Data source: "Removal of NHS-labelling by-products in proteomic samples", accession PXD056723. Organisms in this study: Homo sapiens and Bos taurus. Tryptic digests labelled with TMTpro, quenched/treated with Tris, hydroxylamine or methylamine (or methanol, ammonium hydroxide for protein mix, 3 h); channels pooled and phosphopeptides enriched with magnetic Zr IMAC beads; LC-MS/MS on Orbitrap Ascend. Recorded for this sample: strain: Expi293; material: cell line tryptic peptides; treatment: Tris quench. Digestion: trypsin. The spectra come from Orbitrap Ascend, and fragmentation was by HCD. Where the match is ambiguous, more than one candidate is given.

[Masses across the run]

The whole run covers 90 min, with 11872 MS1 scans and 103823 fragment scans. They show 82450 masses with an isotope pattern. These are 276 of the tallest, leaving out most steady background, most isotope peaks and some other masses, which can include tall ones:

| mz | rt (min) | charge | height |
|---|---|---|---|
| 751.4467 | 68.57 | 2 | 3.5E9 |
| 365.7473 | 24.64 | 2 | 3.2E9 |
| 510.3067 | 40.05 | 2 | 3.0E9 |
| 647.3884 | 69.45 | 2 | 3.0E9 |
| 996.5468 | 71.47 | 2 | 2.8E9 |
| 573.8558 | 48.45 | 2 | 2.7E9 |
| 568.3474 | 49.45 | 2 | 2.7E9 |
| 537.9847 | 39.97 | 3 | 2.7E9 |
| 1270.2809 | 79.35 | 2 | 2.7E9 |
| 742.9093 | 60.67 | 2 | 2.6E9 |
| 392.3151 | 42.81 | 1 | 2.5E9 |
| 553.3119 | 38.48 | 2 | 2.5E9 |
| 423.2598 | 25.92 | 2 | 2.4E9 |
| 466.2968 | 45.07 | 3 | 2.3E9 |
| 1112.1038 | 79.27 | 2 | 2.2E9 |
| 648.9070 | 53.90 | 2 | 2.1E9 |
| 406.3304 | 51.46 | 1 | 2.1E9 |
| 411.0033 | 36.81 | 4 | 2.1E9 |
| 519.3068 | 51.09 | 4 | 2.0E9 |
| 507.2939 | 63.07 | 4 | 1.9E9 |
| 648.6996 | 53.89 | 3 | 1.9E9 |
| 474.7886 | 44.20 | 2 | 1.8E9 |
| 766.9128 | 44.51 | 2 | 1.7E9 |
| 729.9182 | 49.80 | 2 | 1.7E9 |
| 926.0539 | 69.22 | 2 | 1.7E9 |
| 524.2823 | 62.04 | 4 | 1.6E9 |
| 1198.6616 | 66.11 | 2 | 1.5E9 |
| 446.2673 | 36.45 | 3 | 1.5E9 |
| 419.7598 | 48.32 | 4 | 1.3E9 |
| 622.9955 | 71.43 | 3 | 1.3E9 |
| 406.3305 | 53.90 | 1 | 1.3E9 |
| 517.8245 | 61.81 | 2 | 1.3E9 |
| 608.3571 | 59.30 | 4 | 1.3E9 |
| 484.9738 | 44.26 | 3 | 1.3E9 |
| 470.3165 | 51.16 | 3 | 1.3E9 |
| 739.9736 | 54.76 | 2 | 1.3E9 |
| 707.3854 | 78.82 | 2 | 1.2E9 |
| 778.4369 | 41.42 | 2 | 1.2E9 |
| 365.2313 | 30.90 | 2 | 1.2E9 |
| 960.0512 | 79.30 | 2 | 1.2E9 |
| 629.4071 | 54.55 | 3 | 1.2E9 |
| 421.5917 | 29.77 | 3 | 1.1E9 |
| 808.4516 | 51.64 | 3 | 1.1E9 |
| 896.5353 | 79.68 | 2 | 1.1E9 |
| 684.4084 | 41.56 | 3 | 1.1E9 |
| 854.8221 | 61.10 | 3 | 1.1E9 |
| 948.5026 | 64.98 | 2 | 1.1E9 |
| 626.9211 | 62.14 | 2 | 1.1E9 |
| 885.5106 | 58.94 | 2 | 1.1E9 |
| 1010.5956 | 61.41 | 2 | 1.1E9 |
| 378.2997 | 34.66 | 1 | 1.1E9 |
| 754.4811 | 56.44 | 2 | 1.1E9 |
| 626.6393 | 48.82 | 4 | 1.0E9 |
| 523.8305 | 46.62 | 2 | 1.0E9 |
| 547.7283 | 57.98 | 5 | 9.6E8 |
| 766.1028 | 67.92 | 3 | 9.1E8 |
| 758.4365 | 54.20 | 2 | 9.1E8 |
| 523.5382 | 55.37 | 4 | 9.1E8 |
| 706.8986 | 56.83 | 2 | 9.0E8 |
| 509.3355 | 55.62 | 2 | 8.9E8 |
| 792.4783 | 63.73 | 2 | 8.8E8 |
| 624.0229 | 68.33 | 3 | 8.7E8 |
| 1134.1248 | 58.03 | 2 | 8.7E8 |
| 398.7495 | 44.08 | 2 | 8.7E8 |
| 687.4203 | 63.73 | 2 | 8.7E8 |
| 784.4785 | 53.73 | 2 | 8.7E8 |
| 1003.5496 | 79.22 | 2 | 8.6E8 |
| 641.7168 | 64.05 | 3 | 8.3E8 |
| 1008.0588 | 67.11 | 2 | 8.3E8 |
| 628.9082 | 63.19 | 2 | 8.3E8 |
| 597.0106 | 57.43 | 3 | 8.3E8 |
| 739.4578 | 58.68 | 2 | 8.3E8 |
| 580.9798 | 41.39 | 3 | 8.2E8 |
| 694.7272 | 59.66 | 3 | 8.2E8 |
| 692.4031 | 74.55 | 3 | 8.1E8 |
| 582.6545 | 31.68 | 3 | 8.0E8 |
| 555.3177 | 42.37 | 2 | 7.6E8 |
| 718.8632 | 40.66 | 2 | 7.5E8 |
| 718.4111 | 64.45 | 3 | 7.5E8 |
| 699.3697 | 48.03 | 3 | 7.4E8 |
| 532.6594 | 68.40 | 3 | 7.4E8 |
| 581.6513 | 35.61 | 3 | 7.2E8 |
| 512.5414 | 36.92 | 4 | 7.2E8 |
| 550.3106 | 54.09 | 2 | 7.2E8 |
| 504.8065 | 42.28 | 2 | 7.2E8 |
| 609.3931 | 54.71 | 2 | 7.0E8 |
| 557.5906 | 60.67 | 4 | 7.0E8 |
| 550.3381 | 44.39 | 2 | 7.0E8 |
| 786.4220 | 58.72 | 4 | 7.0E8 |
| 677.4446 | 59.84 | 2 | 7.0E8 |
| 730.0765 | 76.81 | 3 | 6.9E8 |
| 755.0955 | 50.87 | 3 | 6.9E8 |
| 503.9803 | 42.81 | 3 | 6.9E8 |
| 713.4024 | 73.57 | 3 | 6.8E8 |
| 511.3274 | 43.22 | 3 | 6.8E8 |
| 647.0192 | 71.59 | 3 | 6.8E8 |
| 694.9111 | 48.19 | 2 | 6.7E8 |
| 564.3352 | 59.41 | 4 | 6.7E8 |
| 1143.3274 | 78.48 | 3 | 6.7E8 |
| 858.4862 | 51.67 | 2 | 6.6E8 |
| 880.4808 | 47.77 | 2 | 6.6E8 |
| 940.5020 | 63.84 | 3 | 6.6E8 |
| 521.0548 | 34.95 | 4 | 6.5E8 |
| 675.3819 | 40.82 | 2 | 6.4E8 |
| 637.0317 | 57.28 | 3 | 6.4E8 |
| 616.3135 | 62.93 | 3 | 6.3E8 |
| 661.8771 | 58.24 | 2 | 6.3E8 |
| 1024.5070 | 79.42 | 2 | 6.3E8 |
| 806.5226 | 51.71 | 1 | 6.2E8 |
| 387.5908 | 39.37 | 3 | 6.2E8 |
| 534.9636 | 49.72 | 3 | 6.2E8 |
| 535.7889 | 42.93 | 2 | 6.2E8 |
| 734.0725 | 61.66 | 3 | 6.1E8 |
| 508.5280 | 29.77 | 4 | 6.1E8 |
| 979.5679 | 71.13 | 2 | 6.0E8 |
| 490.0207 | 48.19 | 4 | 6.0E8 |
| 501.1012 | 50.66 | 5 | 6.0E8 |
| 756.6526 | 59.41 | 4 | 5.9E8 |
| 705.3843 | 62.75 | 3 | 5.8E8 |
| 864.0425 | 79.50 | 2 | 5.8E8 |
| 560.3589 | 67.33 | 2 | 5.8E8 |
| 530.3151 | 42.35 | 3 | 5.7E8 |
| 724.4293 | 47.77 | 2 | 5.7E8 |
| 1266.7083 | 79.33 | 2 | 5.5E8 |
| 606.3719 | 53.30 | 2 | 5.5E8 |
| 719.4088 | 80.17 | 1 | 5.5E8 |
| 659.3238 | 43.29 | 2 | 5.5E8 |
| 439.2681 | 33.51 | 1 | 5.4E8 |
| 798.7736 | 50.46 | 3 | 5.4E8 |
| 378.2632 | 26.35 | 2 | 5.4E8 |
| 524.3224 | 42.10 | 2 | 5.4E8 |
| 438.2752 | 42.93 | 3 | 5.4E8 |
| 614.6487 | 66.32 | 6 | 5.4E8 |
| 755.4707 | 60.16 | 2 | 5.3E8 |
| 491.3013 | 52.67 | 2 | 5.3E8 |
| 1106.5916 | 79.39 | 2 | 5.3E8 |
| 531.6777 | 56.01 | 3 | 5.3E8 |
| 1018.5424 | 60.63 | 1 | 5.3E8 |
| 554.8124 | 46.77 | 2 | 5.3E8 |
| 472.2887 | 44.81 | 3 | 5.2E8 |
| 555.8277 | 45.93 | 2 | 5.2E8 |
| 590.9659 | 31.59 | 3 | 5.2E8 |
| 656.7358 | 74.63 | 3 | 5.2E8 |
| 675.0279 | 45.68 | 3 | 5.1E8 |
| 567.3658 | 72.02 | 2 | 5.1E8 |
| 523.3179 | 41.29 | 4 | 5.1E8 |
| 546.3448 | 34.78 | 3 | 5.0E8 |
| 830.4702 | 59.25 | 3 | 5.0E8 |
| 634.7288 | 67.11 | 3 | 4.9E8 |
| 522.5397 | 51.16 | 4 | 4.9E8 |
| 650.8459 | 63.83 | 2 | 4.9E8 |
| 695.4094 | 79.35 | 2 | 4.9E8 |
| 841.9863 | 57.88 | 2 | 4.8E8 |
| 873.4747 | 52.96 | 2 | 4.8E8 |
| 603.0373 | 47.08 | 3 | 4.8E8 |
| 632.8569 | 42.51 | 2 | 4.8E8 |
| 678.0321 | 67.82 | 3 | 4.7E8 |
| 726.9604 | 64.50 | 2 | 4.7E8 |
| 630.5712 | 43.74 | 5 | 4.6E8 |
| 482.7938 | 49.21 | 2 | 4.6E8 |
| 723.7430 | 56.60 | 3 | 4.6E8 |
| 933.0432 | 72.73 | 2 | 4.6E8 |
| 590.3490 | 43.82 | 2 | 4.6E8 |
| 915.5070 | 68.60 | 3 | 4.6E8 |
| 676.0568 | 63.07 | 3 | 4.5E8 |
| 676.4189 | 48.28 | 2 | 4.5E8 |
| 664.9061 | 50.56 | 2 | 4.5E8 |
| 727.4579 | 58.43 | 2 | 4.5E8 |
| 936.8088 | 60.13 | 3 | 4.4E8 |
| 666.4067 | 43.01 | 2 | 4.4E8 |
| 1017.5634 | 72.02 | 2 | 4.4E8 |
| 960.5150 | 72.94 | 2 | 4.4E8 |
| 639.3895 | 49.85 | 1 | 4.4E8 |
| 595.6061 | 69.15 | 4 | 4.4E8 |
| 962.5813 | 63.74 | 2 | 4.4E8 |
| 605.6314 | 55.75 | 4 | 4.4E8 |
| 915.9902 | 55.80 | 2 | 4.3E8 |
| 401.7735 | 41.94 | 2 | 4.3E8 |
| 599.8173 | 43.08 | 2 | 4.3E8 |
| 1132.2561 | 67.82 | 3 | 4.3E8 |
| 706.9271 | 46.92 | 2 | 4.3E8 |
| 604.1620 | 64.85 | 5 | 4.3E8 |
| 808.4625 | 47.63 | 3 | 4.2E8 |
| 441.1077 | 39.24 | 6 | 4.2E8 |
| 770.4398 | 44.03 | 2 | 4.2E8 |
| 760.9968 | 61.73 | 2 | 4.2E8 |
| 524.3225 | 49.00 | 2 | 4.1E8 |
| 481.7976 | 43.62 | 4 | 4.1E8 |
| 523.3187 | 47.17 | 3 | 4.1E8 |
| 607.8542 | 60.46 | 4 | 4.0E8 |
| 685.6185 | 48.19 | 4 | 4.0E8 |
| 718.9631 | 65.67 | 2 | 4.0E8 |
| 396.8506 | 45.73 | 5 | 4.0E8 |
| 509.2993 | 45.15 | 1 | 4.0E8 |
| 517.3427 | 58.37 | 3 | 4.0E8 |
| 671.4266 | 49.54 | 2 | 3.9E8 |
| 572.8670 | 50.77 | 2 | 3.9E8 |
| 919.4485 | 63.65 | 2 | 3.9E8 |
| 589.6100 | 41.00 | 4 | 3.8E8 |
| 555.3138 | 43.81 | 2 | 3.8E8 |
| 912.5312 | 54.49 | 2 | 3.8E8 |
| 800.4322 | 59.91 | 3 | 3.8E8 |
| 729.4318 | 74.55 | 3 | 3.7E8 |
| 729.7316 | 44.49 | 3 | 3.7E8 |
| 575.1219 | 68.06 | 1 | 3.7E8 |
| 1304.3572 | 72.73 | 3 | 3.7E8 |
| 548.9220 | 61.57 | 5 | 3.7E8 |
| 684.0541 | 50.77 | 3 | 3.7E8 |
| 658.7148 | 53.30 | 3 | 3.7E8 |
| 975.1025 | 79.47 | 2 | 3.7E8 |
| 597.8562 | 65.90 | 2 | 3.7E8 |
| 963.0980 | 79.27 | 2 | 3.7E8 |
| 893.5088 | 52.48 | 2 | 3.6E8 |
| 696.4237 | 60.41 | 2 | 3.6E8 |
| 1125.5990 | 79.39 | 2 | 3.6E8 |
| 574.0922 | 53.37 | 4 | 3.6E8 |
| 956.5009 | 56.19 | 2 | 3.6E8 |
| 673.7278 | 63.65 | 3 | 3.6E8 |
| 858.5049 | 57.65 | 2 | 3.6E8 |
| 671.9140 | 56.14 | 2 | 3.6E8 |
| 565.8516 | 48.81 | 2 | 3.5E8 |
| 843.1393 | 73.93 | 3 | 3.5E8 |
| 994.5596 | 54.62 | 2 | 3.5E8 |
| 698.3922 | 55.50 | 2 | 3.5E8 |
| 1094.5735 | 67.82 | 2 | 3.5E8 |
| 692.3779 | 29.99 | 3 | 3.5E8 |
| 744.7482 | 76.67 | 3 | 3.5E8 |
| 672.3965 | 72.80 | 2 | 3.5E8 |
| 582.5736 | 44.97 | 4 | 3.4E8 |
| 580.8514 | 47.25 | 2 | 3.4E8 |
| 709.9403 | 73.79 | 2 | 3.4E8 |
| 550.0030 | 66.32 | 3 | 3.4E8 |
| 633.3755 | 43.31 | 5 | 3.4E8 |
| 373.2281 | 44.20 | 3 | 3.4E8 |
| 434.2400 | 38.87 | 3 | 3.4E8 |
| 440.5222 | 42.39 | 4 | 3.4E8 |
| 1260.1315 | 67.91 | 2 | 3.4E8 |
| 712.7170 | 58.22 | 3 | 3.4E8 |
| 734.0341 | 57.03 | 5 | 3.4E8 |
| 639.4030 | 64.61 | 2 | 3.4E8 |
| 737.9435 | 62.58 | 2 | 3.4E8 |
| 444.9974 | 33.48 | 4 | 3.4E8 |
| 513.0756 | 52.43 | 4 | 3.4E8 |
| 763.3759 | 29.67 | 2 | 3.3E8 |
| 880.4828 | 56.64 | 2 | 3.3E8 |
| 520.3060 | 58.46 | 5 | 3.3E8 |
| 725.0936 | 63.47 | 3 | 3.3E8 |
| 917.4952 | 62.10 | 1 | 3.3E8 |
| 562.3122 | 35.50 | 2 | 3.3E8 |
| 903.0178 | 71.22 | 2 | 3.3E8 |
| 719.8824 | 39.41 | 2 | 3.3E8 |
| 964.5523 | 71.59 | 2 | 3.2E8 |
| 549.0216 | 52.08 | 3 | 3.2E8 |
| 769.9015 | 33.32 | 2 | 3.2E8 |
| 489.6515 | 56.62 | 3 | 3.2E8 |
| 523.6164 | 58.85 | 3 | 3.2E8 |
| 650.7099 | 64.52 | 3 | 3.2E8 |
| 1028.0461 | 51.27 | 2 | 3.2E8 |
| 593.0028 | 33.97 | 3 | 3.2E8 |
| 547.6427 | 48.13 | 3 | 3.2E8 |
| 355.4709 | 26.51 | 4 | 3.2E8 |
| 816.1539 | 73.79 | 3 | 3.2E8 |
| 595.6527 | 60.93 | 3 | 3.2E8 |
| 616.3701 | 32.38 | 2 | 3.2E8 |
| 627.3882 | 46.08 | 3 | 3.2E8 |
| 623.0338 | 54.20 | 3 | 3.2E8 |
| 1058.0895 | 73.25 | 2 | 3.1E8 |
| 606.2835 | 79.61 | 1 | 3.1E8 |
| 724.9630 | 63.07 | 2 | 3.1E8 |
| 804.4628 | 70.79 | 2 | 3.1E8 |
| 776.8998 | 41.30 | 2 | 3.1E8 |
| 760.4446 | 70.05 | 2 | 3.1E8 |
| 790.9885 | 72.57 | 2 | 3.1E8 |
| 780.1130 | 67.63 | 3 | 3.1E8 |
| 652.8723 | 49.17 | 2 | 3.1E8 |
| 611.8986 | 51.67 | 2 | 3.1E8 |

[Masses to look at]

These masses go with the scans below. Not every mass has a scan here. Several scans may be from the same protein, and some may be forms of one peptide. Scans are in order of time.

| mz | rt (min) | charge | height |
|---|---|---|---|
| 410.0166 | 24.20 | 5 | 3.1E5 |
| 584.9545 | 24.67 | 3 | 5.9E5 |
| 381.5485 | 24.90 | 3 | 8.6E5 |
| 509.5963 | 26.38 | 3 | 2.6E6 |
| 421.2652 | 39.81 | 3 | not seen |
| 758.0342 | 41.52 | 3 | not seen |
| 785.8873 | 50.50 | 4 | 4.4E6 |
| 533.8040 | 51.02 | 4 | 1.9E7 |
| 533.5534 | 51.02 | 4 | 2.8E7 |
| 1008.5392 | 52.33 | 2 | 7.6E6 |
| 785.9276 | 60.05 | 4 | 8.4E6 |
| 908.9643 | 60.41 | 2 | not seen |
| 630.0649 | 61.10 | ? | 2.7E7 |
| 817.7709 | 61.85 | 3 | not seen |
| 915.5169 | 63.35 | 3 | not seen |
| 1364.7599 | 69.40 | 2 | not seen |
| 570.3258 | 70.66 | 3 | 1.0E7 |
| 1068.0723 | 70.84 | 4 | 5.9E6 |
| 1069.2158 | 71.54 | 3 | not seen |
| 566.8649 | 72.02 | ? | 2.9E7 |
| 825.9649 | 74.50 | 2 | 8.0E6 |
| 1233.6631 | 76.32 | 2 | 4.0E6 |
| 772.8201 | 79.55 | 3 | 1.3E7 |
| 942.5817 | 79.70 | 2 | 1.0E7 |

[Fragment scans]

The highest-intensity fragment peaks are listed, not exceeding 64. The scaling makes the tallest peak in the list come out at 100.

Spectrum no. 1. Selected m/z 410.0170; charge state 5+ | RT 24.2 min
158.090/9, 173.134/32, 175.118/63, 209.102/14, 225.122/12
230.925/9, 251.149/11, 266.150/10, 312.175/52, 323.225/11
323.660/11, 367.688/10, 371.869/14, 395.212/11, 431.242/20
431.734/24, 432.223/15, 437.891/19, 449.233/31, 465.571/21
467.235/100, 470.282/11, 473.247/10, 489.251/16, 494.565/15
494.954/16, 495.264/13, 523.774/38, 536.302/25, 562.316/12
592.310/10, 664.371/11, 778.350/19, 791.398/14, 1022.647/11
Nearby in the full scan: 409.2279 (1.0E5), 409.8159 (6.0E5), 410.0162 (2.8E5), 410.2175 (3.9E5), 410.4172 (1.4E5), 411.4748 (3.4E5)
Identified fragments:
  158.090 y1-NH3
  175.118 y1
  209.102 internal HA
  225.122 y3++
  251.149 internal LH
  312.175 y2
  395.212 b9+++
  431.734 y8++
  437.891 b11+++
  449.233 y3
  467.235 b7++
  495.264 b13+++
  523.774 b8++
  562.316 y4
  592.310 b9++
Interpretation: (tmtpro)-GGAGRDDLHAGTALHHR at M+1, probability 0.99
Source protein: POU domain, class 3, transcription factor 3 (POU3F3, P20264)

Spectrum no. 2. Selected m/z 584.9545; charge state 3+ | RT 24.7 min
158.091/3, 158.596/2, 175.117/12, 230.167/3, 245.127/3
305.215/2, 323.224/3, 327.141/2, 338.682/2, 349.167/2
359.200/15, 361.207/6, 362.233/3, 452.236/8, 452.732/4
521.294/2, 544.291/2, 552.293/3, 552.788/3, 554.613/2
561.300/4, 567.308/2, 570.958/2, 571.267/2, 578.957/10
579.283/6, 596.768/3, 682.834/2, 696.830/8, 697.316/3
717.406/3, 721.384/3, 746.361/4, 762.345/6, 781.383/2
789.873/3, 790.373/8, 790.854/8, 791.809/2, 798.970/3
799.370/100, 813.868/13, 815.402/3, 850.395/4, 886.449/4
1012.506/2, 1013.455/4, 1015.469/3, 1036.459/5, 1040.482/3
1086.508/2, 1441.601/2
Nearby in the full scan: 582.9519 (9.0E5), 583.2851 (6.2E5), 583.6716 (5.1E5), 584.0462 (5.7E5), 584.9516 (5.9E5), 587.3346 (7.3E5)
Identified fragments:
  158.091 y1-NH3
  175.117 y1
  245.127 y2-NH3
  359.200 y6++
  362.233 b1
  452.236 y8++
  561.300 y5
  578.957 precursor-H2O+++
  579.283 precursor-NH3+++
  696.830 b10++
  717.406 y6
  746.361 b11++
  789.873 b12++
  815.402 y7-NH3
  850.395 b5
  886.449 y8-NH3
  1015.469 y9-NH3
  1036.459 b7
  1086.508 y10-NH3
Interpretation: (tmtpro)-GC(cam)QAEADRAEVSR, probability 0.99
Source protein: RRP12-like protein (RRP12, Q5JTH9)

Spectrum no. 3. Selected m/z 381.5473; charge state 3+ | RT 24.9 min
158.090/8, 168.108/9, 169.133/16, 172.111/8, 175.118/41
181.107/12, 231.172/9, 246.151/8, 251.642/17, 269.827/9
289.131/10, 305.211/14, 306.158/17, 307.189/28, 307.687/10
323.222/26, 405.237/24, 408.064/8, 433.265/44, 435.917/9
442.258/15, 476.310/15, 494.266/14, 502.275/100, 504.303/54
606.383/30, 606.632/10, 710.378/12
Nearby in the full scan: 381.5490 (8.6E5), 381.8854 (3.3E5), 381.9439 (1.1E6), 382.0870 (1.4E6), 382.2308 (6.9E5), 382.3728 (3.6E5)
Identified fragments:
  158.090 y1-NH3
  175.118 y1
  251.642 y4++
  289.131 y2-NH3
  305.211 whole tag
  306.158 y2
  433.265 b1
  476.310 a2
  502.275 y4
  504.303 b2
  710.378 y6
Interpretation: (tmtpro)-QAHPVMR, probability 0.98
Source protein: RRP12-like protein (RRP12, Q5JTH9)

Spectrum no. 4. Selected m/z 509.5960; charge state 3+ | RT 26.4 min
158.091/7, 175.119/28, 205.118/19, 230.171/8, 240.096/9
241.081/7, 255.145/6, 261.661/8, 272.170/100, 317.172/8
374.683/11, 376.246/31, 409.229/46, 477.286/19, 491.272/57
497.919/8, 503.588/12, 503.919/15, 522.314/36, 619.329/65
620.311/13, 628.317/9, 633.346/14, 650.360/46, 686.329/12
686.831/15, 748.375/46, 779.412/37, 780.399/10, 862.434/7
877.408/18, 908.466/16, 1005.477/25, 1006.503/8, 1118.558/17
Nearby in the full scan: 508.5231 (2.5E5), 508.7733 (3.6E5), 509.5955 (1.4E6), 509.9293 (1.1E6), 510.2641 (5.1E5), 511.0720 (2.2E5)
Identified fragments:
  158.091 y1-NH3
  175.119 y1
  205.118 y3++
  255.145 y2-NH3
  261.661 y4++
  272.170 y2
  317.172 y5-NH3++
  376.246 b1
  409.229 y3
  491.272 b2
  503.588 precursor-H2O+++
  503.919 precursor-NH3+++
  522.314 y4
  619.329 b3
  628.317 b8++
  633.346 y5-NH3
  650.360 y5
  748.375 b4
  779.412 y6
  877.408 b5
  908.466 y7
  1005.477 b6
  1118.558 b7
Interpretation: (tmtpro)-ADQEEQIHPR, probability 0.99
Source protein: LIM domain and actin-binding protein 1 (LIMA1, Q9UHB6)

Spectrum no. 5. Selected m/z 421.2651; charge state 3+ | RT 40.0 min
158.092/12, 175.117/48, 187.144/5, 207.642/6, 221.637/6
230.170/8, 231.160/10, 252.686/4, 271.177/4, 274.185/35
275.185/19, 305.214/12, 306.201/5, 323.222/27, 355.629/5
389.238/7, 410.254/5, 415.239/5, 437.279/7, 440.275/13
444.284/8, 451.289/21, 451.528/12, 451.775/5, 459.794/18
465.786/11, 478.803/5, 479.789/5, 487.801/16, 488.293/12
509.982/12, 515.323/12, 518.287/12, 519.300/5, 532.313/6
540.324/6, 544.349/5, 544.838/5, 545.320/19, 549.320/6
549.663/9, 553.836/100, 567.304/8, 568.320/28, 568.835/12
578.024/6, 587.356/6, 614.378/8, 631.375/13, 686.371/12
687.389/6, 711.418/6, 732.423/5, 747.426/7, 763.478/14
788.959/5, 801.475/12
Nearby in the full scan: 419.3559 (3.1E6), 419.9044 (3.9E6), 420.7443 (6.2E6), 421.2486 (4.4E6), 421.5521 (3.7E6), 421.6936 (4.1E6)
Identified fragments:
  158.092 y1-NH3
  175.117 y1
  231.160 b1++
  271.177 y2-NH3
  305.214 whole tag
  437.279 b5++
  478.803 b6-H2O++
  487.801 b6++
  515.323 b2-NH3
  518.287 y4
  544.349 b7++
  631.375 y5
  801.475 y7
Interpretation: (tmtpro)-RAVLETIR, probability 0.90
Source protein: RRP12-like protein (RRP12, Q5JTH9)

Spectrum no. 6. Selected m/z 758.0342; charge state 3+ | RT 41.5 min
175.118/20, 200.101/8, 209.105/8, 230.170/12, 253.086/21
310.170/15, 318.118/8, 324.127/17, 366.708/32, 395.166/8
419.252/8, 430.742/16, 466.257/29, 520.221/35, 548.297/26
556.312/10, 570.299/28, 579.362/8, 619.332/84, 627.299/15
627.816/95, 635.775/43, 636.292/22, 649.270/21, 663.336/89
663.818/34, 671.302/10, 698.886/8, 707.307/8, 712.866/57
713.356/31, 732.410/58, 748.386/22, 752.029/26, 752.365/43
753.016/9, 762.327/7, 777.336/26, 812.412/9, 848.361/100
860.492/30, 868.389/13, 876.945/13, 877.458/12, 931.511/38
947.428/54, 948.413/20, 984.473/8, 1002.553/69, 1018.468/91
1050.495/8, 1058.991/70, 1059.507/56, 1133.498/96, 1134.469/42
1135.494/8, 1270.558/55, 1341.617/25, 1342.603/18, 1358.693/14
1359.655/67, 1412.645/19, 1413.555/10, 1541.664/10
Identified fragments:
  175.118 y1
  200.101 internal QA
  318.118 y2-NH3
  324.127 internal AHD
  395.166 internal AAHD
  419.252 b1
  520.221 y4
  548.297 b2
  570.299 b8++
  619.332 b3
  627.816 b9++
  635.775 y11++
  649.270 y5
  663.336 b10++
  671.302 y12++
  712.866 b11++
  732.410 b4
  748.386 b12++
  752.029 precursor-H2O+++
  752.365 precursor-NH3+++
  762.327 y14-NH3++
  777.336 y6
  812.412 b13++
  848.361 y7
  860.492 b5
  876.945 b14++
  931.511 b6
  947.428 y8
  1002.553 b7
  1018.468 y9
  1133.498 y10
  1270.558 y11
  1341.617 y12
  1412.645 y13
Interpretation: (tmtpro)-NEAIQAAHDAVAQEGQC(cam)R, probability 0.99
Source protein: Ubiquitin carboxyl-terminal hydrolase isozyme L1 (UCHL1, P09936)

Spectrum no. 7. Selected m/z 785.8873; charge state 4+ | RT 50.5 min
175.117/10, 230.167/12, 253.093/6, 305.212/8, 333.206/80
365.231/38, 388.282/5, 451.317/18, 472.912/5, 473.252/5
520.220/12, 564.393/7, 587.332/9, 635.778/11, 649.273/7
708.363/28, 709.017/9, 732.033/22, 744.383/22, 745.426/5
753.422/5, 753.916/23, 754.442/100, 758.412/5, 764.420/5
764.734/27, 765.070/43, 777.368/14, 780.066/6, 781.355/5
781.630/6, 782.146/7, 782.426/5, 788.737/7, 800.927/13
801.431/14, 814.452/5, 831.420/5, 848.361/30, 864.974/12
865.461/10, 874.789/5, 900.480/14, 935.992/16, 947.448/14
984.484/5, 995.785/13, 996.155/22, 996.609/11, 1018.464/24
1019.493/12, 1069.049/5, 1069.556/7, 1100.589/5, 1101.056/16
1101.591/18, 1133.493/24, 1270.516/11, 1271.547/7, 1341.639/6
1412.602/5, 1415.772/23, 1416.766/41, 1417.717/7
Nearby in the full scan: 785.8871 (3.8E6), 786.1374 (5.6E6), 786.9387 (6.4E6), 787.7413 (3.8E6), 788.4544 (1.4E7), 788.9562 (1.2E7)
Relative to scan 6, this peptide measures about 868.44 Da heavier. Recurring here: that scan's y1, y4, y5, y7, y8, y9, y10 and y11++. Moved by the same mass: that scan's b2 to 1416.766 (b6 here).
Identified fragments:
  175.117 y1
  305.212 whole tag
  520.220 y4
  587.332 b4++
  635.778 y11++
  649.273 y5
  708.363 b13+++
  732.033 b14+++
  744.383 b7++
  765.070 b15+++
  781.630 precursor-NH3++++
  788.737 b16+++
  800.927 b8++
  801.431 b8++ 13C
  831.420 b17+++
  848.361 y7
  864.974 b9++
  900.480 b10++
  935.992 b11++
  947.448 y8
  1018.464 y9
  1133.493 y10
  1412.602 y13
  1416.766 b6
Interpretation: (tmtpro)-C(cam)FEK(tmtpro)NEAIQAAHDAVAQEGQC(cam)R, probability 0.99
Source protein: Ubiquitin carboxyl-terminal hydrolase isozyme L1 (UCHL1, P09936)

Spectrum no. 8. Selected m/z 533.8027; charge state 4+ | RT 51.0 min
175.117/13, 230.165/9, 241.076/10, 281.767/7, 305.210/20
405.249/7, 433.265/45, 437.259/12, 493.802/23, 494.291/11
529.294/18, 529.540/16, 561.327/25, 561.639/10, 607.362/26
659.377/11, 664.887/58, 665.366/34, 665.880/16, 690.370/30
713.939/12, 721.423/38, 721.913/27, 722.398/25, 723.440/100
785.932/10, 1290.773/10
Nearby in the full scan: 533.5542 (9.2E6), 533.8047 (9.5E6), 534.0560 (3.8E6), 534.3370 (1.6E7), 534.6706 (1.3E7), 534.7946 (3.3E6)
Identified fragments:
  175.117 y1
  305.210 whole tag
  405.249 y7+++
  433.265 b1
  437.259 y4++
  493.802 y5++
  529.294 precursor-NH3++++
  529.540 precursor-NH3++++ 13C
  561.327 b2
  607.362 y7++
  664.887 y8++
  690.370 b3
  721.423 y9++
  785.932 y10++
Interpretation: (tmtpro)-QQELDNLLHEK(tmtpro)R at M+1, probability 0.98
Source protein: Transducin beta-like protein 3 (TBL3, Q12788)

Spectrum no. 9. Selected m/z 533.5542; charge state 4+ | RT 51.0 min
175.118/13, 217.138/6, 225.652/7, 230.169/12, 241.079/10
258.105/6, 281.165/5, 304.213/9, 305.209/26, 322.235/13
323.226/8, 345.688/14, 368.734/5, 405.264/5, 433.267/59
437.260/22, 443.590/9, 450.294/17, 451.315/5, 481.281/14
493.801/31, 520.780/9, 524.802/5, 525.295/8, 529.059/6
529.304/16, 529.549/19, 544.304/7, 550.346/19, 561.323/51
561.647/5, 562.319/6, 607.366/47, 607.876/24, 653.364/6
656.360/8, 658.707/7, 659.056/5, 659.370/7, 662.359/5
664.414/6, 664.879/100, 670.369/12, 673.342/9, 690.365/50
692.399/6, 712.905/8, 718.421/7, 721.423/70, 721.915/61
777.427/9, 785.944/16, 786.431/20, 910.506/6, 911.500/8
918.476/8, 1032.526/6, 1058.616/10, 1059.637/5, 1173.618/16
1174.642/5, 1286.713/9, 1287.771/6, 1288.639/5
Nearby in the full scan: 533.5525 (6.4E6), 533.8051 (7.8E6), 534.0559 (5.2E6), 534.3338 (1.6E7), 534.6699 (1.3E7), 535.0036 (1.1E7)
Identified fragments:
  175.118 y1
  258.105 internal QE
  304.213 y2++
  368.734 y3++
  433.267 b1
  437.260 y4++
  443.590 y8+++
  481.281 y9+++
  493.801 y5++
  529.059 precursor-H2O++++
  529.304 precursor-NH3++++
  544.304 b2-NH3
  550.346 y6++
  561.323 b2
  607.366 y7++
  656.360 y8-NH3++
  664.879 y8++
  673.342 b3-NH3
  690.365 b3
  712.905 y9-NH3++
  721.423 y9++
  777.427 y10-NH3++
  785.944 y10++
  786.431 b4-NH3
  918.476 b5
  1032.526 b6
Interpretation: (tmtpro)-QQELDNLLHEK(tmtpro)R, probability 0.99
Source protein: Transducin beta-like protein 3 (TBL3, Q12788)

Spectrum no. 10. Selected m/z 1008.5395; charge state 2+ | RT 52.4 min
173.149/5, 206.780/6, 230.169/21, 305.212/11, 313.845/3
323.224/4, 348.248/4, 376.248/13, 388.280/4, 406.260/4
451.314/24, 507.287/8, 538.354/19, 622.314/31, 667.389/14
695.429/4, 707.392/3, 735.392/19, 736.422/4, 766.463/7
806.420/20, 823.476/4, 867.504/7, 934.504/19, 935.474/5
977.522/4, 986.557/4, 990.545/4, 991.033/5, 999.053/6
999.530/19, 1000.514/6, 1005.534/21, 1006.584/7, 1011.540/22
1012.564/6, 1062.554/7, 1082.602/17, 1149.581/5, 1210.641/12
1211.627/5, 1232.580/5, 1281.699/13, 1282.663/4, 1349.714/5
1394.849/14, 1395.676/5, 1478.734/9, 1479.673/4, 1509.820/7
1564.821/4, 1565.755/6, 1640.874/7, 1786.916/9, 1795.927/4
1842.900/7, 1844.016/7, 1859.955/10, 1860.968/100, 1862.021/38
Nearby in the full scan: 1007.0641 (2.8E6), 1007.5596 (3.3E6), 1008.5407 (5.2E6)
Identified fragments:
  305.212 whole tag
  348.248 a1
  376.248 b1
  451.314 y1
  507.287 b2
  538.354 y2
  622.314 b3
  667.389 y3
  735.392 b4
  766.463 y4
  806.420 b5
  867.504 y5
  934.504 b6
  999.530 precursor-H2O++
  1005.534 b7
  1011.540 y7
  1062.554 b8
  1082.602 y8
  1149.581 b9
  1210.641 y9
  1281.699 y10
  1349.714 b11
  1478.734 b12
  1509.820 y12
  1565.755 b13
  1640.874 y13
Interpretation: (tmtpro)-AMDLAQAGSTVESK(tmtpro), probability 0.99
Source protein: RRP12-like protein (RRP12, Q5JTH9)

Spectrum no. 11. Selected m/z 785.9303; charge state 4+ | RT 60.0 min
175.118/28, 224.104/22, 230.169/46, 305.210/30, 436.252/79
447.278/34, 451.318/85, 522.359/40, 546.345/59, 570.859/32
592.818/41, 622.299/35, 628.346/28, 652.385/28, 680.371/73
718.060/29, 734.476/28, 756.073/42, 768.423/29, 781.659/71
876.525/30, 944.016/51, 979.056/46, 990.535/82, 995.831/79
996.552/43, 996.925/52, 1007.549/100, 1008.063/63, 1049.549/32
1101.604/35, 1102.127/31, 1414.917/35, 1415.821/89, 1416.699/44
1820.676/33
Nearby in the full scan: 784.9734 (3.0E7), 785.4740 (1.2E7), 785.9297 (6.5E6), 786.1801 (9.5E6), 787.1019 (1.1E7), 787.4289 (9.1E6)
Identified fragments:
  305.210 whole tag
  436.252 b1
  451.318 y1
  522.359 y2
  570.859 y5++
  592.818 b8++
  652.385 a3
  680.371 b3
  734.476 y8++
  979.056 y13++
  990.535 b6
Interpretation: (tmtpro)-MPFPVNHGASSEDTLLK(tmtpro)DAAK(tmtpro), probability 0.90
Source protein: Ubiquitin carboxyl-terminal hydrolase isozyme L1 (UCHL1, P09936)

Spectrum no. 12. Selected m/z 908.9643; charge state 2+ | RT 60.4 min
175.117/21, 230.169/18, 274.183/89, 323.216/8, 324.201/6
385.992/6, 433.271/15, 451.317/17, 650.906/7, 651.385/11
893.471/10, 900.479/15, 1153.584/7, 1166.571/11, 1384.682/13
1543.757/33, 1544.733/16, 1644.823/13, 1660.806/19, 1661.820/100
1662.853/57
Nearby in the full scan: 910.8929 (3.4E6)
Identified fragments:
  175.117 y1
  274.183 y2
  433.271 b1
  651.385 b3
  1166.571 y10
  1384.682 y12
  1543.757 b11
Interpretation: (tmtpro)-QFAGYSEEVLDVR, probability 0.90
Source protein: Transducin beta-like protein 3 (TBL3, Q12788)

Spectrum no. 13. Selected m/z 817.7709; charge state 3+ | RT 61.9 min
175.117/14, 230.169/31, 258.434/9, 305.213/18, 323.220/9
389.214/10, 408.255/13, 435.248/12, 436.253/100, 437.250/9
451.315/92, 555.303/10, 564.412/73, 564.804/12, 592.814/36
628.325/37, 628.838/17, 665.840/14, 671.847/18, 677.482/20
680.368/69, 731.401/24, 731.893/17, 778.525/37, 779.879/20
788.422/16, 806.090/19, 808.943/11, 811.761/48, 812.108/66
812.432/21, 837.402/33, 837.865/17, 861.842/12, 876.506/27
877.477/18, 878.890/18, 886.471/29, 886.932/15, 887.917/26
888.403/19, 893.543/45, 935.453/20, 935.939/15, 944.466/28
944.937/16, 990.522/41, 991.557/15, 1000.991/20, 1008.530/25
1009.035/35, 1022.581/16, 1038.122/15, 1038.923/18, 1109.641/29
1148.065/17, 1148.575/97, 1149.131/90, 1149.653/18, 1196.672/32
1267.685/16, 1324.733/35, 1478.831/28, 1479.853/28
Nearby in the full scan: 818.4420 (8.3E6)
Against scan 11, the neutral mass is about 689.40 Da lighter. The peaks in common include scan 11's b1, b3, b6, b8++ and y1.
Identified fragments:
  305.213 whole tag
  408.255 a1
  436.253 b1
  451.315 y1
  555.303 b7-H2O++
  564.412 y2
  592.814 b8++
  628.325 b9++
  671.847 b10++
  677.482 y3
  680.368 b3
  731.401 y11++
  778.525 y4
  779.879 b12++
  788.422 y12++
  811.761 precursor-H2O+++
  812.108 precursor-NH3+++
  837.402 b13++
  876.506 b5
  877.477 y14-H2O++
  886.471 y14++
  887.917 b14++
  893.543 y5
  935.453 b15-H2O++
  935.939 b15-NH3++
  944.466 b15++
  990.522 b6
  1000.991 b16++
  1008.530 y16++
  1009.035 y16++ 13C
  1022.581 y6
  1109.641 y7
  1196.672 y8
  1267.685 y9
  1324.733 y10
Interpretation: (tmtpro)-MPFPVNHGASSEDTLLK(tmtpro), probability 0.99
Source protein: Ubiquitin carboxyl-terminal hydrolase isozyme L1 (UCHL1, P09936)

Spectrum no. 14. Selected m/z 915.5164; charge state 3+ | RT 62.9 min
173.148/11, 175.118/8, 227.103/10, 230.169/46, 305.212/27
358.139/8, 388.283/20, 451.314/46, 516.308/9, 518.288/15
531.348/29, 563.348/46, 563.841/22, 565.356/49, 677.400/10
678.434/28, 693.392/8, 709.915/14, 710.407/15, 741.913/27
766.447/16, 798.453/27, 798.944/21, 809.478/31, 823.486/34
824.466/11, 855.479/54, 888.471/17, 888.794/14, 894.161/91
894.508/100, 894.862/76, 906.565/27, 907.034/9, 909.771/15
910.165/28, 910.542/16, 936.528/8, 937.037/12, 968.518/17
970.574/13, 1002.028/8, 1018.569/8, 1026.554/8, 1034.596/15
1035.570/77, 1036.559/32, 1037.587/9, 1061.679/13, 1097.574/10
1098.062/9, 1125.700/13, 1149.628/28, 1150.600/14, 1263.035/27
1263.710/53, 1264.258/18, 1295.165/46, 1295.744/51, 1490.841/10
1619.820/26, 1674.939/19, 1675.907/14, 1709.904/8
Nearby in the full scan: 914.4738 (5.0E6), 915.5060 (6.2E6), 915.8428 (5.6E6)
Identified fragments:
  305.212 whole tag
  358.139 internal PME
  451.314 y1
  516.308 b2-CH4SO
  518.288 y6++
  563.348 b4++
  565.356 y2
  677.400 b6++
  678.434 y3
  693.392 b3
  741.913 b7++
  798.453 b8++
  809.478 y4
  855.479 b9++
  968.518 b11++
  1026.554 y12++
  1035.570 y6
  1061.679 b4-CH4SO
  1125.700 b4
  1149.628 y7
  1619.820 y11
Interpretation: (tmtpro)-M(ox)QLK(tmtpro)PMEINPEMLNK(tmtpro), probability 0.90
Source protein: Ubiquitin carboxyl-terminal hydrolase isozyme L1 (UCHL1, P09936)

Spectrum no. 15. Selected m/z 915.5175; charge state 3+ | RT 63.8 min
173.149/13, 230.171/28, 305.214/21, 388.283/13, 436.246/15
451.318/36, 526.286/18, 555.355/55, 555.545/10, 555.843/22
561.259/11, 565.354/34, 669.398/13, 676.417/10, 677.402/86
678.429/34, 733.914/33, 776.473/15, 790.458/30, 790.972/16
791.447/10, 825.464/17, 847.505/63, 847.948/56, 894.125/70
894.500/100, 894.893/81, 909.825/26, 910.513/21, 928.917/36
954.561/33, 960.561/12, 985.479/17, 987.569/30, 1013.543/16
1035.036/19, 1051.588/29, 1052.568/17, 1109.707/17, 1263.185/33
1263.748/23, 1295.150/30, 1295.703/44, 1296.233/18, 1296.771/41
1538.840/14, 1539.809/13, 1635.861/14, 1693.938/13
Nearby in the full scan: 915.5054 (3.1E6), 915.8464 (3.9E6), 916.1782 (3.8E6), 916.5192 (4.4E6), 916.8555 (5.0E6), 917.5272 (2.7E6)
Identified fragments:
  305.214 whole tag
  451.318 y1
  526.286 y6++
  555.355 b4++
  565.354 y2
  669.398 b6++
  677.402 b3
  733.914 b7++
  790.458 b8++
  909.825 precursor-NH3+++
  1051.588 y6
  1109.707 b4
  1635.861 y11
  1693.938 b9
Interpretation: (tmtpro)-MQLK(tmtpro)PMEINPEM(ox)LNK(tmtpro), probability 0.90
Source protein: Ubiquitin carboxyl-terminal hydrolase isozyme L1 (UCHL1, P09936)

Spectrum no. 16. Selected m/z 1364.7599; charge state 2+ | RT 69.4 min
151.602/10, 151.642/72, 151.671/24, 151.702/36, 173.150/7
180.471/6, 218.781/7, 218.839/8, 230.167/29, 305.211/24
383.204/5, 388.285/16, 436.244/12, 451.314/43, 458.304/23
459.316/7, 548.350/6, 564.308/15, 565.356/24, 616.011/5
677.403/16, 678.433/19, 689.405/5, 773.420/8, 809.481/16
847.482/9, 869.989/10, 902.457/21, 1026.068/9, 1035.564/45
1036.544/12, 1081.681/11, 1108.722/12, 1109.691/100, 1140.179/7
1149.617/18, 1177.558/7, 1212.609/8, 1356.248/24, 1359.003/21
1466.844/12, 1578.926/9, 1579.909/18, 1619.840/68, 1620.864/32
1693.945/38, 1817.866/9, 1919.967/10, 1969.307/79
Relative to scan 14, this peptide measures about 16.02 Da lighter. Shared peaks include scan 14's y1, y2, y3, y4, y6, y7 and y11. Shifted by that mass, divided by the ion's charge: scan 14's b4 to 1109.691, b9++ to 847.482.
Identified fragments:
  305.211 whole tag
  436.244 b1
  451.314 y1
  564.308 b2
  565.356 y2
  677.403 b3
  678.433 y3
  809.481 y4
  847.482 b9++
  1026.068 b12++
  1035.564 y6
  1109.691 b4
  1149.617 y7
  1356.248 precursor-NH3++
  1466.844 b7
  1579.909 b8
  1619.840 y11
  1693.945 b9
Interpretation: (tmtpro)-MQLK(tmtpro)PMEINPEMLNK(tmtpro), probability 0.99
Source protein: Ubiquitin carboxyl-terminal hydrolase isozyme L1 (UCHL1, P09936)

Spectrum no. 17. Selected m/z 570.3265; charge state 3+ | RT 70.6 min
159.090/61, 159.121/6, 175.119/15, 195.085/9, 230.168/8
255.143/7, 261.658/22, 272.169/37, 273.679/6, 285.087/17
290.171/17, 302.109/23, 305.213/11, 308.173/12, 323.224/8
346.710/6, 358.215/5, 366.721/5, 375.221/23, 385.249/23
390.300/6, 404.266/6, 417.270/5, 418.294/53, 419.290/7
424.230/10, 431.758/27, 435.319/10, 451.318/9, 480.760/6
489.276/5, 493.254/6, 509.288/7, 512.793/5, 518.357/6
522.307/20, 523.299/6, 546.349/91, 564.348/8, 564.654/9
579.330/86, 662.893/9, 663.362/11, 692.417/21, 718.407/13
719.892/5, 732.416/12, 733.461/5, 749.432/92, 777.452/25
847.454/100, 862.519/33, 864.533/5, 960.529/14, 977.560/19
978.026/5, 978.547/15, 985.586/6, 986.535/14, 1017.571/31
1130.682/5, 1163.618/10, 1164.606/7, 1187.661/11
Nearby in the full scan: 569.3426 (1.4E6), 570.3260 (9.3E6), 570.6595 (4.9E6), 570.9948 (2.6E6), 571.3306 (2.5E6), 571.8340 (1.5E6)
Identified fragments:
  159.090 Imm-W
  175.119 y1
  195.085 internal GH
  255.143 y2-NH3
  261.658 y4++
  272.169 y2
  290.171 y5++
  302.109 internal WD
  305.213 whole tag
  346.710 y6++
  375.221 y7++
  385.249 y3
  390.300 a1
  418.294 b1
  431.758 y8++
  480.760 y9-NH3++
  489.276 y9++
  518.357 a2
  522.307 y4
  546.349 b2
  564.654 precursor-NH3+++
  579.330 y5
  692.417 y6
  732.416 y7-NH3
  749.432 y7
  847.454 b4
  862.519 y8
  960.529 b5
  977.560 y9
  1017.571 b6
  1163.618 y10
  1187.661 b8
Interpretation: (tmtpro)-LQWDLGLGHLPR, probability 0.99
Source protein: RRP12-like protein (RRP12, Q5JTH9)

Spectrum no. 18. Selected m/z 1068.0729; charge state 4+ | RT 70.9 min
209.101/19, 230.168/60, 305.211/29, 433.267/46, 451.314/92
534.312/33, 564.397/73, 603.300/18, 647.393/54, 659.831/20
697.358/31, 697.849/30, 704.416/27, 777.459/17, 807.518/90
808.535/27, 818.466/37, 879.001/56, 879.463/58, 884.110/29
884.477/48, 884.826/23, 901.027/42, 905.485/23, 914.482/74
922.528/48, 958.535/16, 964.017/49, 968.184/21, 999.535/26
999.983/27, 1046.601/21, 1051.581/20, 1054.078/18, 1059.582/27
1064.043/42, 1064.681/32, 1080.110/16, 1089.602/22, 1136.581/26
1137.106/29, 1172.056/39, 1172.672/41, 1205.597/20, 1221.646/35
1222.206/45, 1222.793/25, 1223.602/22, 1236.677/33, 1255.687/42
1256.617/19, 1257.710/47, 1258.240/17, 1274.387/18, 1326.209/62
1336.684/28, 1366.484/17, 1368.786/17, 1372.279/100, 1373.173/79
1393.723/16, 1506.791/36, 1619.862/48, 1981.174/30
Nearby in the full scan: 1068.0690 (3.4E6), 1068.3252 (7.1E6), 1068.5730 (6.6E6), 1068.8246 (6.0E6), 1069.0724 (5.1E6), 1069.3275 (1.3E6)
Identified fragments:
  305.211 whole tag
  433.267 b1
  451.314 y1
  534.312 b2
  564.397 y2
  647.393 b3
  704.416 b4
  807.518 y5
  818.466 b5
  901.027 y11++
  905.485 b6
  914.482 b15++
  922.528 y6
  958.535 y12++
  964.017 b16++
  999.535 b17++
  1051.581 y7
  1205.597 b9-H2O
  1221.646 y17++
  1223.602 b9
  1255.687 y9
  1336.684 b10
  1368.786 y10
  1393.723 b11
  1506.791 b12
  1619.862 b13
Interpretation: (tmtpro)-QTIGNSC(cam)GTIGLIHAVANNQDK(tmtpro)LGFEDGSVLK(tmtpro), probability 0.99
Source protein: Ubiquitin carboxyl-terminal hydrolase isozyme L1 (UCHL1, P09936)

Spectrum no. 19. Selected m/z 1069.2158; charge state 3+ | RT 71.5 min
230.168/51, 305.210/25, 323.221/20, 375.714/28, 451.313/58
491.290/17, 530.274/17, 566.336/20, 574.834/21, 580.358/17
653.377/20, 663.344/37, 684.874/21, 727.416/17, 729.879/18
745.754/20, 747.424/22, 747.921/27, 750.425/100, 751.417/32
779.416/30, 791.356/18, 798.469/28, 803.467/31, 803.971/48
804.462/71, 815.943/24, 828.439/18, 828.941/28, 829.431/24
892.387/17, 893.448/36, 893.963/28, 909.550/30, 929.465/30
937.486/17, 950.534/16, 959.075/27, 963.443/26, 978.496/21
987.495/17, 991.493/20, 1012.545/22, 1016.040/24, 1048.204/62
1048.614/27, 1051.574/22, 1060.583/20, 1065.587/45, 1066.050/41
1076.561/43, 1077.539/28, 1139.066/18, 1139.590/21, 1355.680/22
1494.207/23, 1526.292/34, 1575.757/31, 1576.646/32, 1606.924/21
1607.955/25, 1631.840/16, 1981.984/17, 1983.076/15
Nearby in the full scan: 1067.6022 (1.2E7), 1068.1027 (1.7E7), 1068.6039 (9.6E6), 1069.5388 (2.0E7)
Identified fragments:
  305.210 whole tag
  574.834 b9-H2O++
  684.874 b11++
  791.356 y8
  798.469 b5
  815.943 b13++
  892.387 y9
  963.443 y10
  1575.757 y16
Interpretation: (tmtpro)-AIHTAPVATMAFDPTSTLLATGGC(cam)DGAVR, probability 0.60 / (tmtpro)-EK(tmtpro)LQEEM(ox)LQREEAESTLQSFR, probability 0.15
Source protein: Transducin beta-like protein 3 (TBL3, Q12788), if the peptide is right

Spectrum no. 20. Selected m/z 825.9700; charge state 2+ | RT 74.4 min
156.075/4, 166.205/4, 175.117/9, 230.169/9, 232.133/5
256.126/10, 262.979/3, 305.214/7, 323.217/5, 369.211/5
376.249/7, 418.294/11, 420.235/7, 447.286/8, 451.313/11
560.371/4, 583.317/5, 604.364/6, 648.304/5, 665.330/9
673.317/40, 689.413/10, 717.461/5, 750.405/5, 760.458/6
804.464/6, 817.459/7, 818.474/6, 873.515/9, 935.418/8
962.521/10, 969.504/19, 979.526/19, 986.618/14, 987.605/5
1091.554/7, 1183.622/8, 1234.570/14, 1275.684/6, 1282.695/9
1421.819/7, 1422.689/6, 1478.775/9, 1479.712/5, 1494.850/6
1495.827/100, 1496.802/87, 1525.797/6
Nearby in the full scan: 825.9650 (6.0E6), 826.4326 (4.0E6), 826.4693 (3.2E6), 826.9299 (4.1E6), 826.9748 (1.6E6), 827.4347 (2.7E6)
Identified fragments:
  175.117 y1
  305.214 whole tag
  376.249 b1
  447.286 b2
  560.371 b3
  648.304 y5-NH3
  665.330 y5
  689.413 b4
  760.458 b5
  817.459 precursor-NH3++
  873.515 b6
  962.521 y8
  986.618 b7
  1091.554 y9
  1275.684 y11
Interpretation: (tmtpro)-AALEALLPYTER, probability 0.99
Source protein: Transducin beta-like protein 3 (TBL3, Q12788)

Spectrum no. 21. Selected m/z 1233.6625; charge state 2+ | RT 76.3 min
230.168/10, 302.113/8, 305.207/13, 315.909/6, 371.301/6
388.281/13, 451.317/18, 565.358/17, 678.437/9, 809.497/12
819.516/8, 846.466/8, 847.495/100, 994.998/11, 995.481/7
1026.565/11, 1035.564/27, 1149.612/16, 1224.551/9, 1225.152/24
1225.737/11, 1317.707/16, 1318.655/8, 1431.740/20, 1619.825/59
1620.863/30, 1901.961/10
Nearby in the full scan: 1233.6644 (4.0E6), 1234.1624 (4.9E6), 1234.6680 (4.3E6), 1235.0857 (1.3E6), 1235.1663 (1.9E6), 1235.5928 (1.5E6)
Against scan 16, this peptide measures about 262.19 Da lighter. Recurring here: that scan's y1, y2, y3, y6, y7 and y11. Shifted by that mass: scan 16's b2 to 302.113, b4 to 847.495, b8 to 1317.707, b9 to 1431.740.
Identified fragments:
  302.113 b2
  451.317 y1
  565.358 y2
  678.437 y3
  847.495 b4
  1026.565 y12++
  1035.564 y6
  1149.612 y7
  1225.152 precursor-NH3++
  1317.707 b8
  1431.740 b9
  1619.825 y11
  1901.961 b13
Interpretation: (ac)-MQLK(tmtpro)PMEINPEMLNK(tmtpro), probability 0.99
Source protein: Ubiquitin carboxyl-terminal hydrolase isozyme L1 (UCHL1, P09936)

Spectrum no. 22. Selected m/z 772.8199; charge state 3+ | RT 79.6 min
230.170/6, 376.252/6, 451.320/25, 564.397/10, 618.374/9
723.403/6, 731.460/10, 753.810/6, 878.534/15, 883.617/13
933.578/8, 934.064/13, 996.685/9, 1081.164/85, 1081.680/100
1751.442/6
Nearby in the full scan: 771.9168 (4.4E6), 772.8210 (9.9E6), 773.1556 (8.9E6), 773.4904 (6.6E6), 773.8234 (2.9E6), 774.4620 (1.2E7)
Identified fragments:
  376.252 b1
  451.320 y1
  618.374 b3
  731.460 b4
  878.534 b5
  883.617 y2
  933.578 b11++
Interpretation: (tmtpro)-ALELFLESLLK(tmtpro)K(tmtpro), probability 0.99
Source protein: Dr1-associated corepressor (DRAP1, Q14919)

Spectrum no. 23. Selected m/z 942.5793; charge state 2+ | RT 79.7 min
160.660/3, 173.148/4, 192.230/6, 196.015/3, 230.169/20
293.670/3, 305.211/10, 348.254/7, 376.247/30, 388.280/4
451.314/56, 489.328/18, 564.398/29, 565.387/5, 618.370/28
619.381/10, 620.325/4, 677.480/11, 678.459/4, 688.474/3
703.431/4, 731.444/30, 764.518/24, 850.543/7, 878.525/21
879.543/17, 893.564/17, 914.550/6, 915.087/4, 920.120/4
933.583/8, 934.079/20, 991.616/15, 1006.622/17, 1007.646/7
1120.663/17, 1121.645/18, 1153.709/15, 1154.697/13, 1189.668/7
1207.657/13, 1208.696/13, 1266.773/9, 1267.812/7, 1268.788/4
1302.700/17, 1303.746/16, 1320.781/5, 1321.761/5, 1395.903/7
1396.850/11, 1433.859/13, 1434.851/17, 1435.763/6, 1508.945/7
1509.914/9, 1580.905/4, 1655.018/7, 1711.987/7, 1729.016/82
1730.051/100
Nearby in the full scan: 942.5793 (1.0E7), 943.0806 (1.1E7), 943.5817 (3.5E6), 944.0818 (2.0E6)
Compared with scan 22, this peptide measures about 432.29 Da lighter. The peaks in common include that scan's b1, b3, b4, b5 and y1.
Identified fragments:
  305.211 whole tag
  348.254 a1
  376.247 b1
  451.314 y1
  489.328 b2
  564.398 y2
  618.370 b3
  677.480 y3
  731.444 b4
  764.518 y4
  878.525 b5
  893.564 y5
  933.583 precursor-H2O++
  934.079 precursor-NH3++
  991.616 b6
  1006.622 y6
  1120.663 b7
  1153.709 y7
  1189.668 b8-H2O
  1266.773 y8
  1320.781 b9
  1433.859 b10
  1434.851 b10 13C
  1508.945 y10
Interpretation: (tmtpro)-ALELFLESLLK(tmtpro), probability 0.99
Source protein: Dr1-associated corepressor (DRAP1, Q14919)

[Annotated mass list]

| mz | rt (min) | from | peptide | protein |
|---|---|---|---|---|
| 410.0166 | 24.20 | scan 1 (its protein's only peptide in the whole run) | (tmtpro)-GGAGRDDLHAGTALHHR at M+1 | POU3F3 (rests on one peptide) |
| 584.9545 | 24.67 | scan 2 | (tmtpro)-GC(cam)QAEADRAEVSR | RRP12 |
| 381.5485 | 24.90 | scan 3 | (tmtpro)-QAHPVMR | RRP12 |
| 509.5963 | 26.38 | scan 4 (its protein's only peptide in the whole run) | (tmtpro)-ADQEEQIHPR | LIMA1 (rests on one peptide) |
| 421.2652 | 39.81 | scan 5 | (tmtpro)-RAVLETIR | RRP12 |
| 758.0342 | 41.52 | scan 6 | (tmtpro)-NEAIQAAHDAVAQEGQC(cam)R | UCHL1 |
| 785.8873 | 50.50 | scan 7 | (tmtpro)-C(cam)FEK(tmtpro)NEAIQAAHDAVAQEGQC(cam)R | UCHL1 |
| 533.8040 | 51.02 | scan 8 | (tmtpro)-QQELDNLLHEK(tmtpro)R at M+1 | TBL3 |
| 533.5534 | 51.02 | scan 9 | (tmtpro)-QQELDNLLHEK(tmtpro)R | TBL3 |
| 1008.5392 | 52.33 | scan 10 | (tmtpro)-AMDLAQAGSTVESK(tmtpro) | RRP12 |
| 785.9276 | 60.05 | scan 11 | (tmtpro)-MPFPVNHGASSEDTLLK(tmtpro)DAAK(tmtpro) | UCHL1 |
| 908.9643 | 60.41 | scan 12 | (tmtpro)-QFAGYSEEVLDVR | TBL3 |
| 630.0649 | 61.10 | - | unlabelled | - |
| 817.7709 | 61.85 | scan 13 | (tmtpro)-MPFPVNHGASSEDTLLK(tmtpro) | UCHL1 |
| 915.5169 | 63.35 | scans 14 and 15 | (tmtpro)-M(ox)QLK(tmtpro)PMEINPEMLNK(tmtpro) | UCHL1 |
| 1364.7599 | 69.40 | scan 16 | (tmtpro)-MQLK(tmtpro)PMEINPEMLNK(tmtpro) | UCHL1 |
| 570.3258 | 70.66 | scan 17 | (tmtpro)-LQWDLGLGHLPR | RRP12 |
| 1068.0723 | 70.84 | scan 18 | (tmtpro)-QTIGNSC(cam)GTIGLIHAVANNQDK(tmtpro)LGFEDGSVLK(tmtpro) | UCHL1 |
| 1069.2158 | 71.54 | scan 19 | (tmtpro)-AIHTAPVATMAFDPTSTLLATGGC(cam)DGAVR (uncertain) | TBL3, if the peptide is right |
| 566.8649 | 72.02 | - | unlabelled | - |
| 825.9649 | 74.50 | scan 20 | (tmtpro)-AALEALLPYTER | TBL3 |
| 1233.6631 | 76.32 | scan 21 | (ac)-MQLK(tmtpro)PMEINPEMLNK(tmtpro) | UCHL1 |
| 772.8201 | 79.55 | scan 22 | (tmtpro)-ALELFLESLLK(tmtpro)K(tmtpro) | DRAP1 |
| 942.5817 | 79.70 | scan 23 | (tmtpro)-ALELFLESLLK(tmtpro) | DRAP1 |

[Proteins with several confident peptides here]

- Scans 2, 3, 5, 10 and 17: 5 peptides of RRP12-like protein (RRP12, Q5JTH9). These scans cover residues 404-415, 504-510, 600-613, 672-684 and 711-718 of its 1297 residues.
- Scans 6, 7, 11, 13, 14, 15, 16, 18 and 21: 6 peptides of Ubiquitin carboxyl-terminal hydrolase isozyme L1 (UCHL1, P09936). These scans cover residues 1-15, 84-115, 132-153 and 179-199 of its 223 residues.
- Scans 8, 9, 12 and 20: 3 peptides of Transducin beta-like protein 3 (TBL3, Q12788). These scans cover residues 329-341, 654-665 and 755-766 of its 808 residues. Scan 19 may belong here too.
- Scans 22 and 23: 2 peptides of Dr1-associated corepressor (DRAP1, Q14919). These scans cover residues 41-52 of its 205 residues.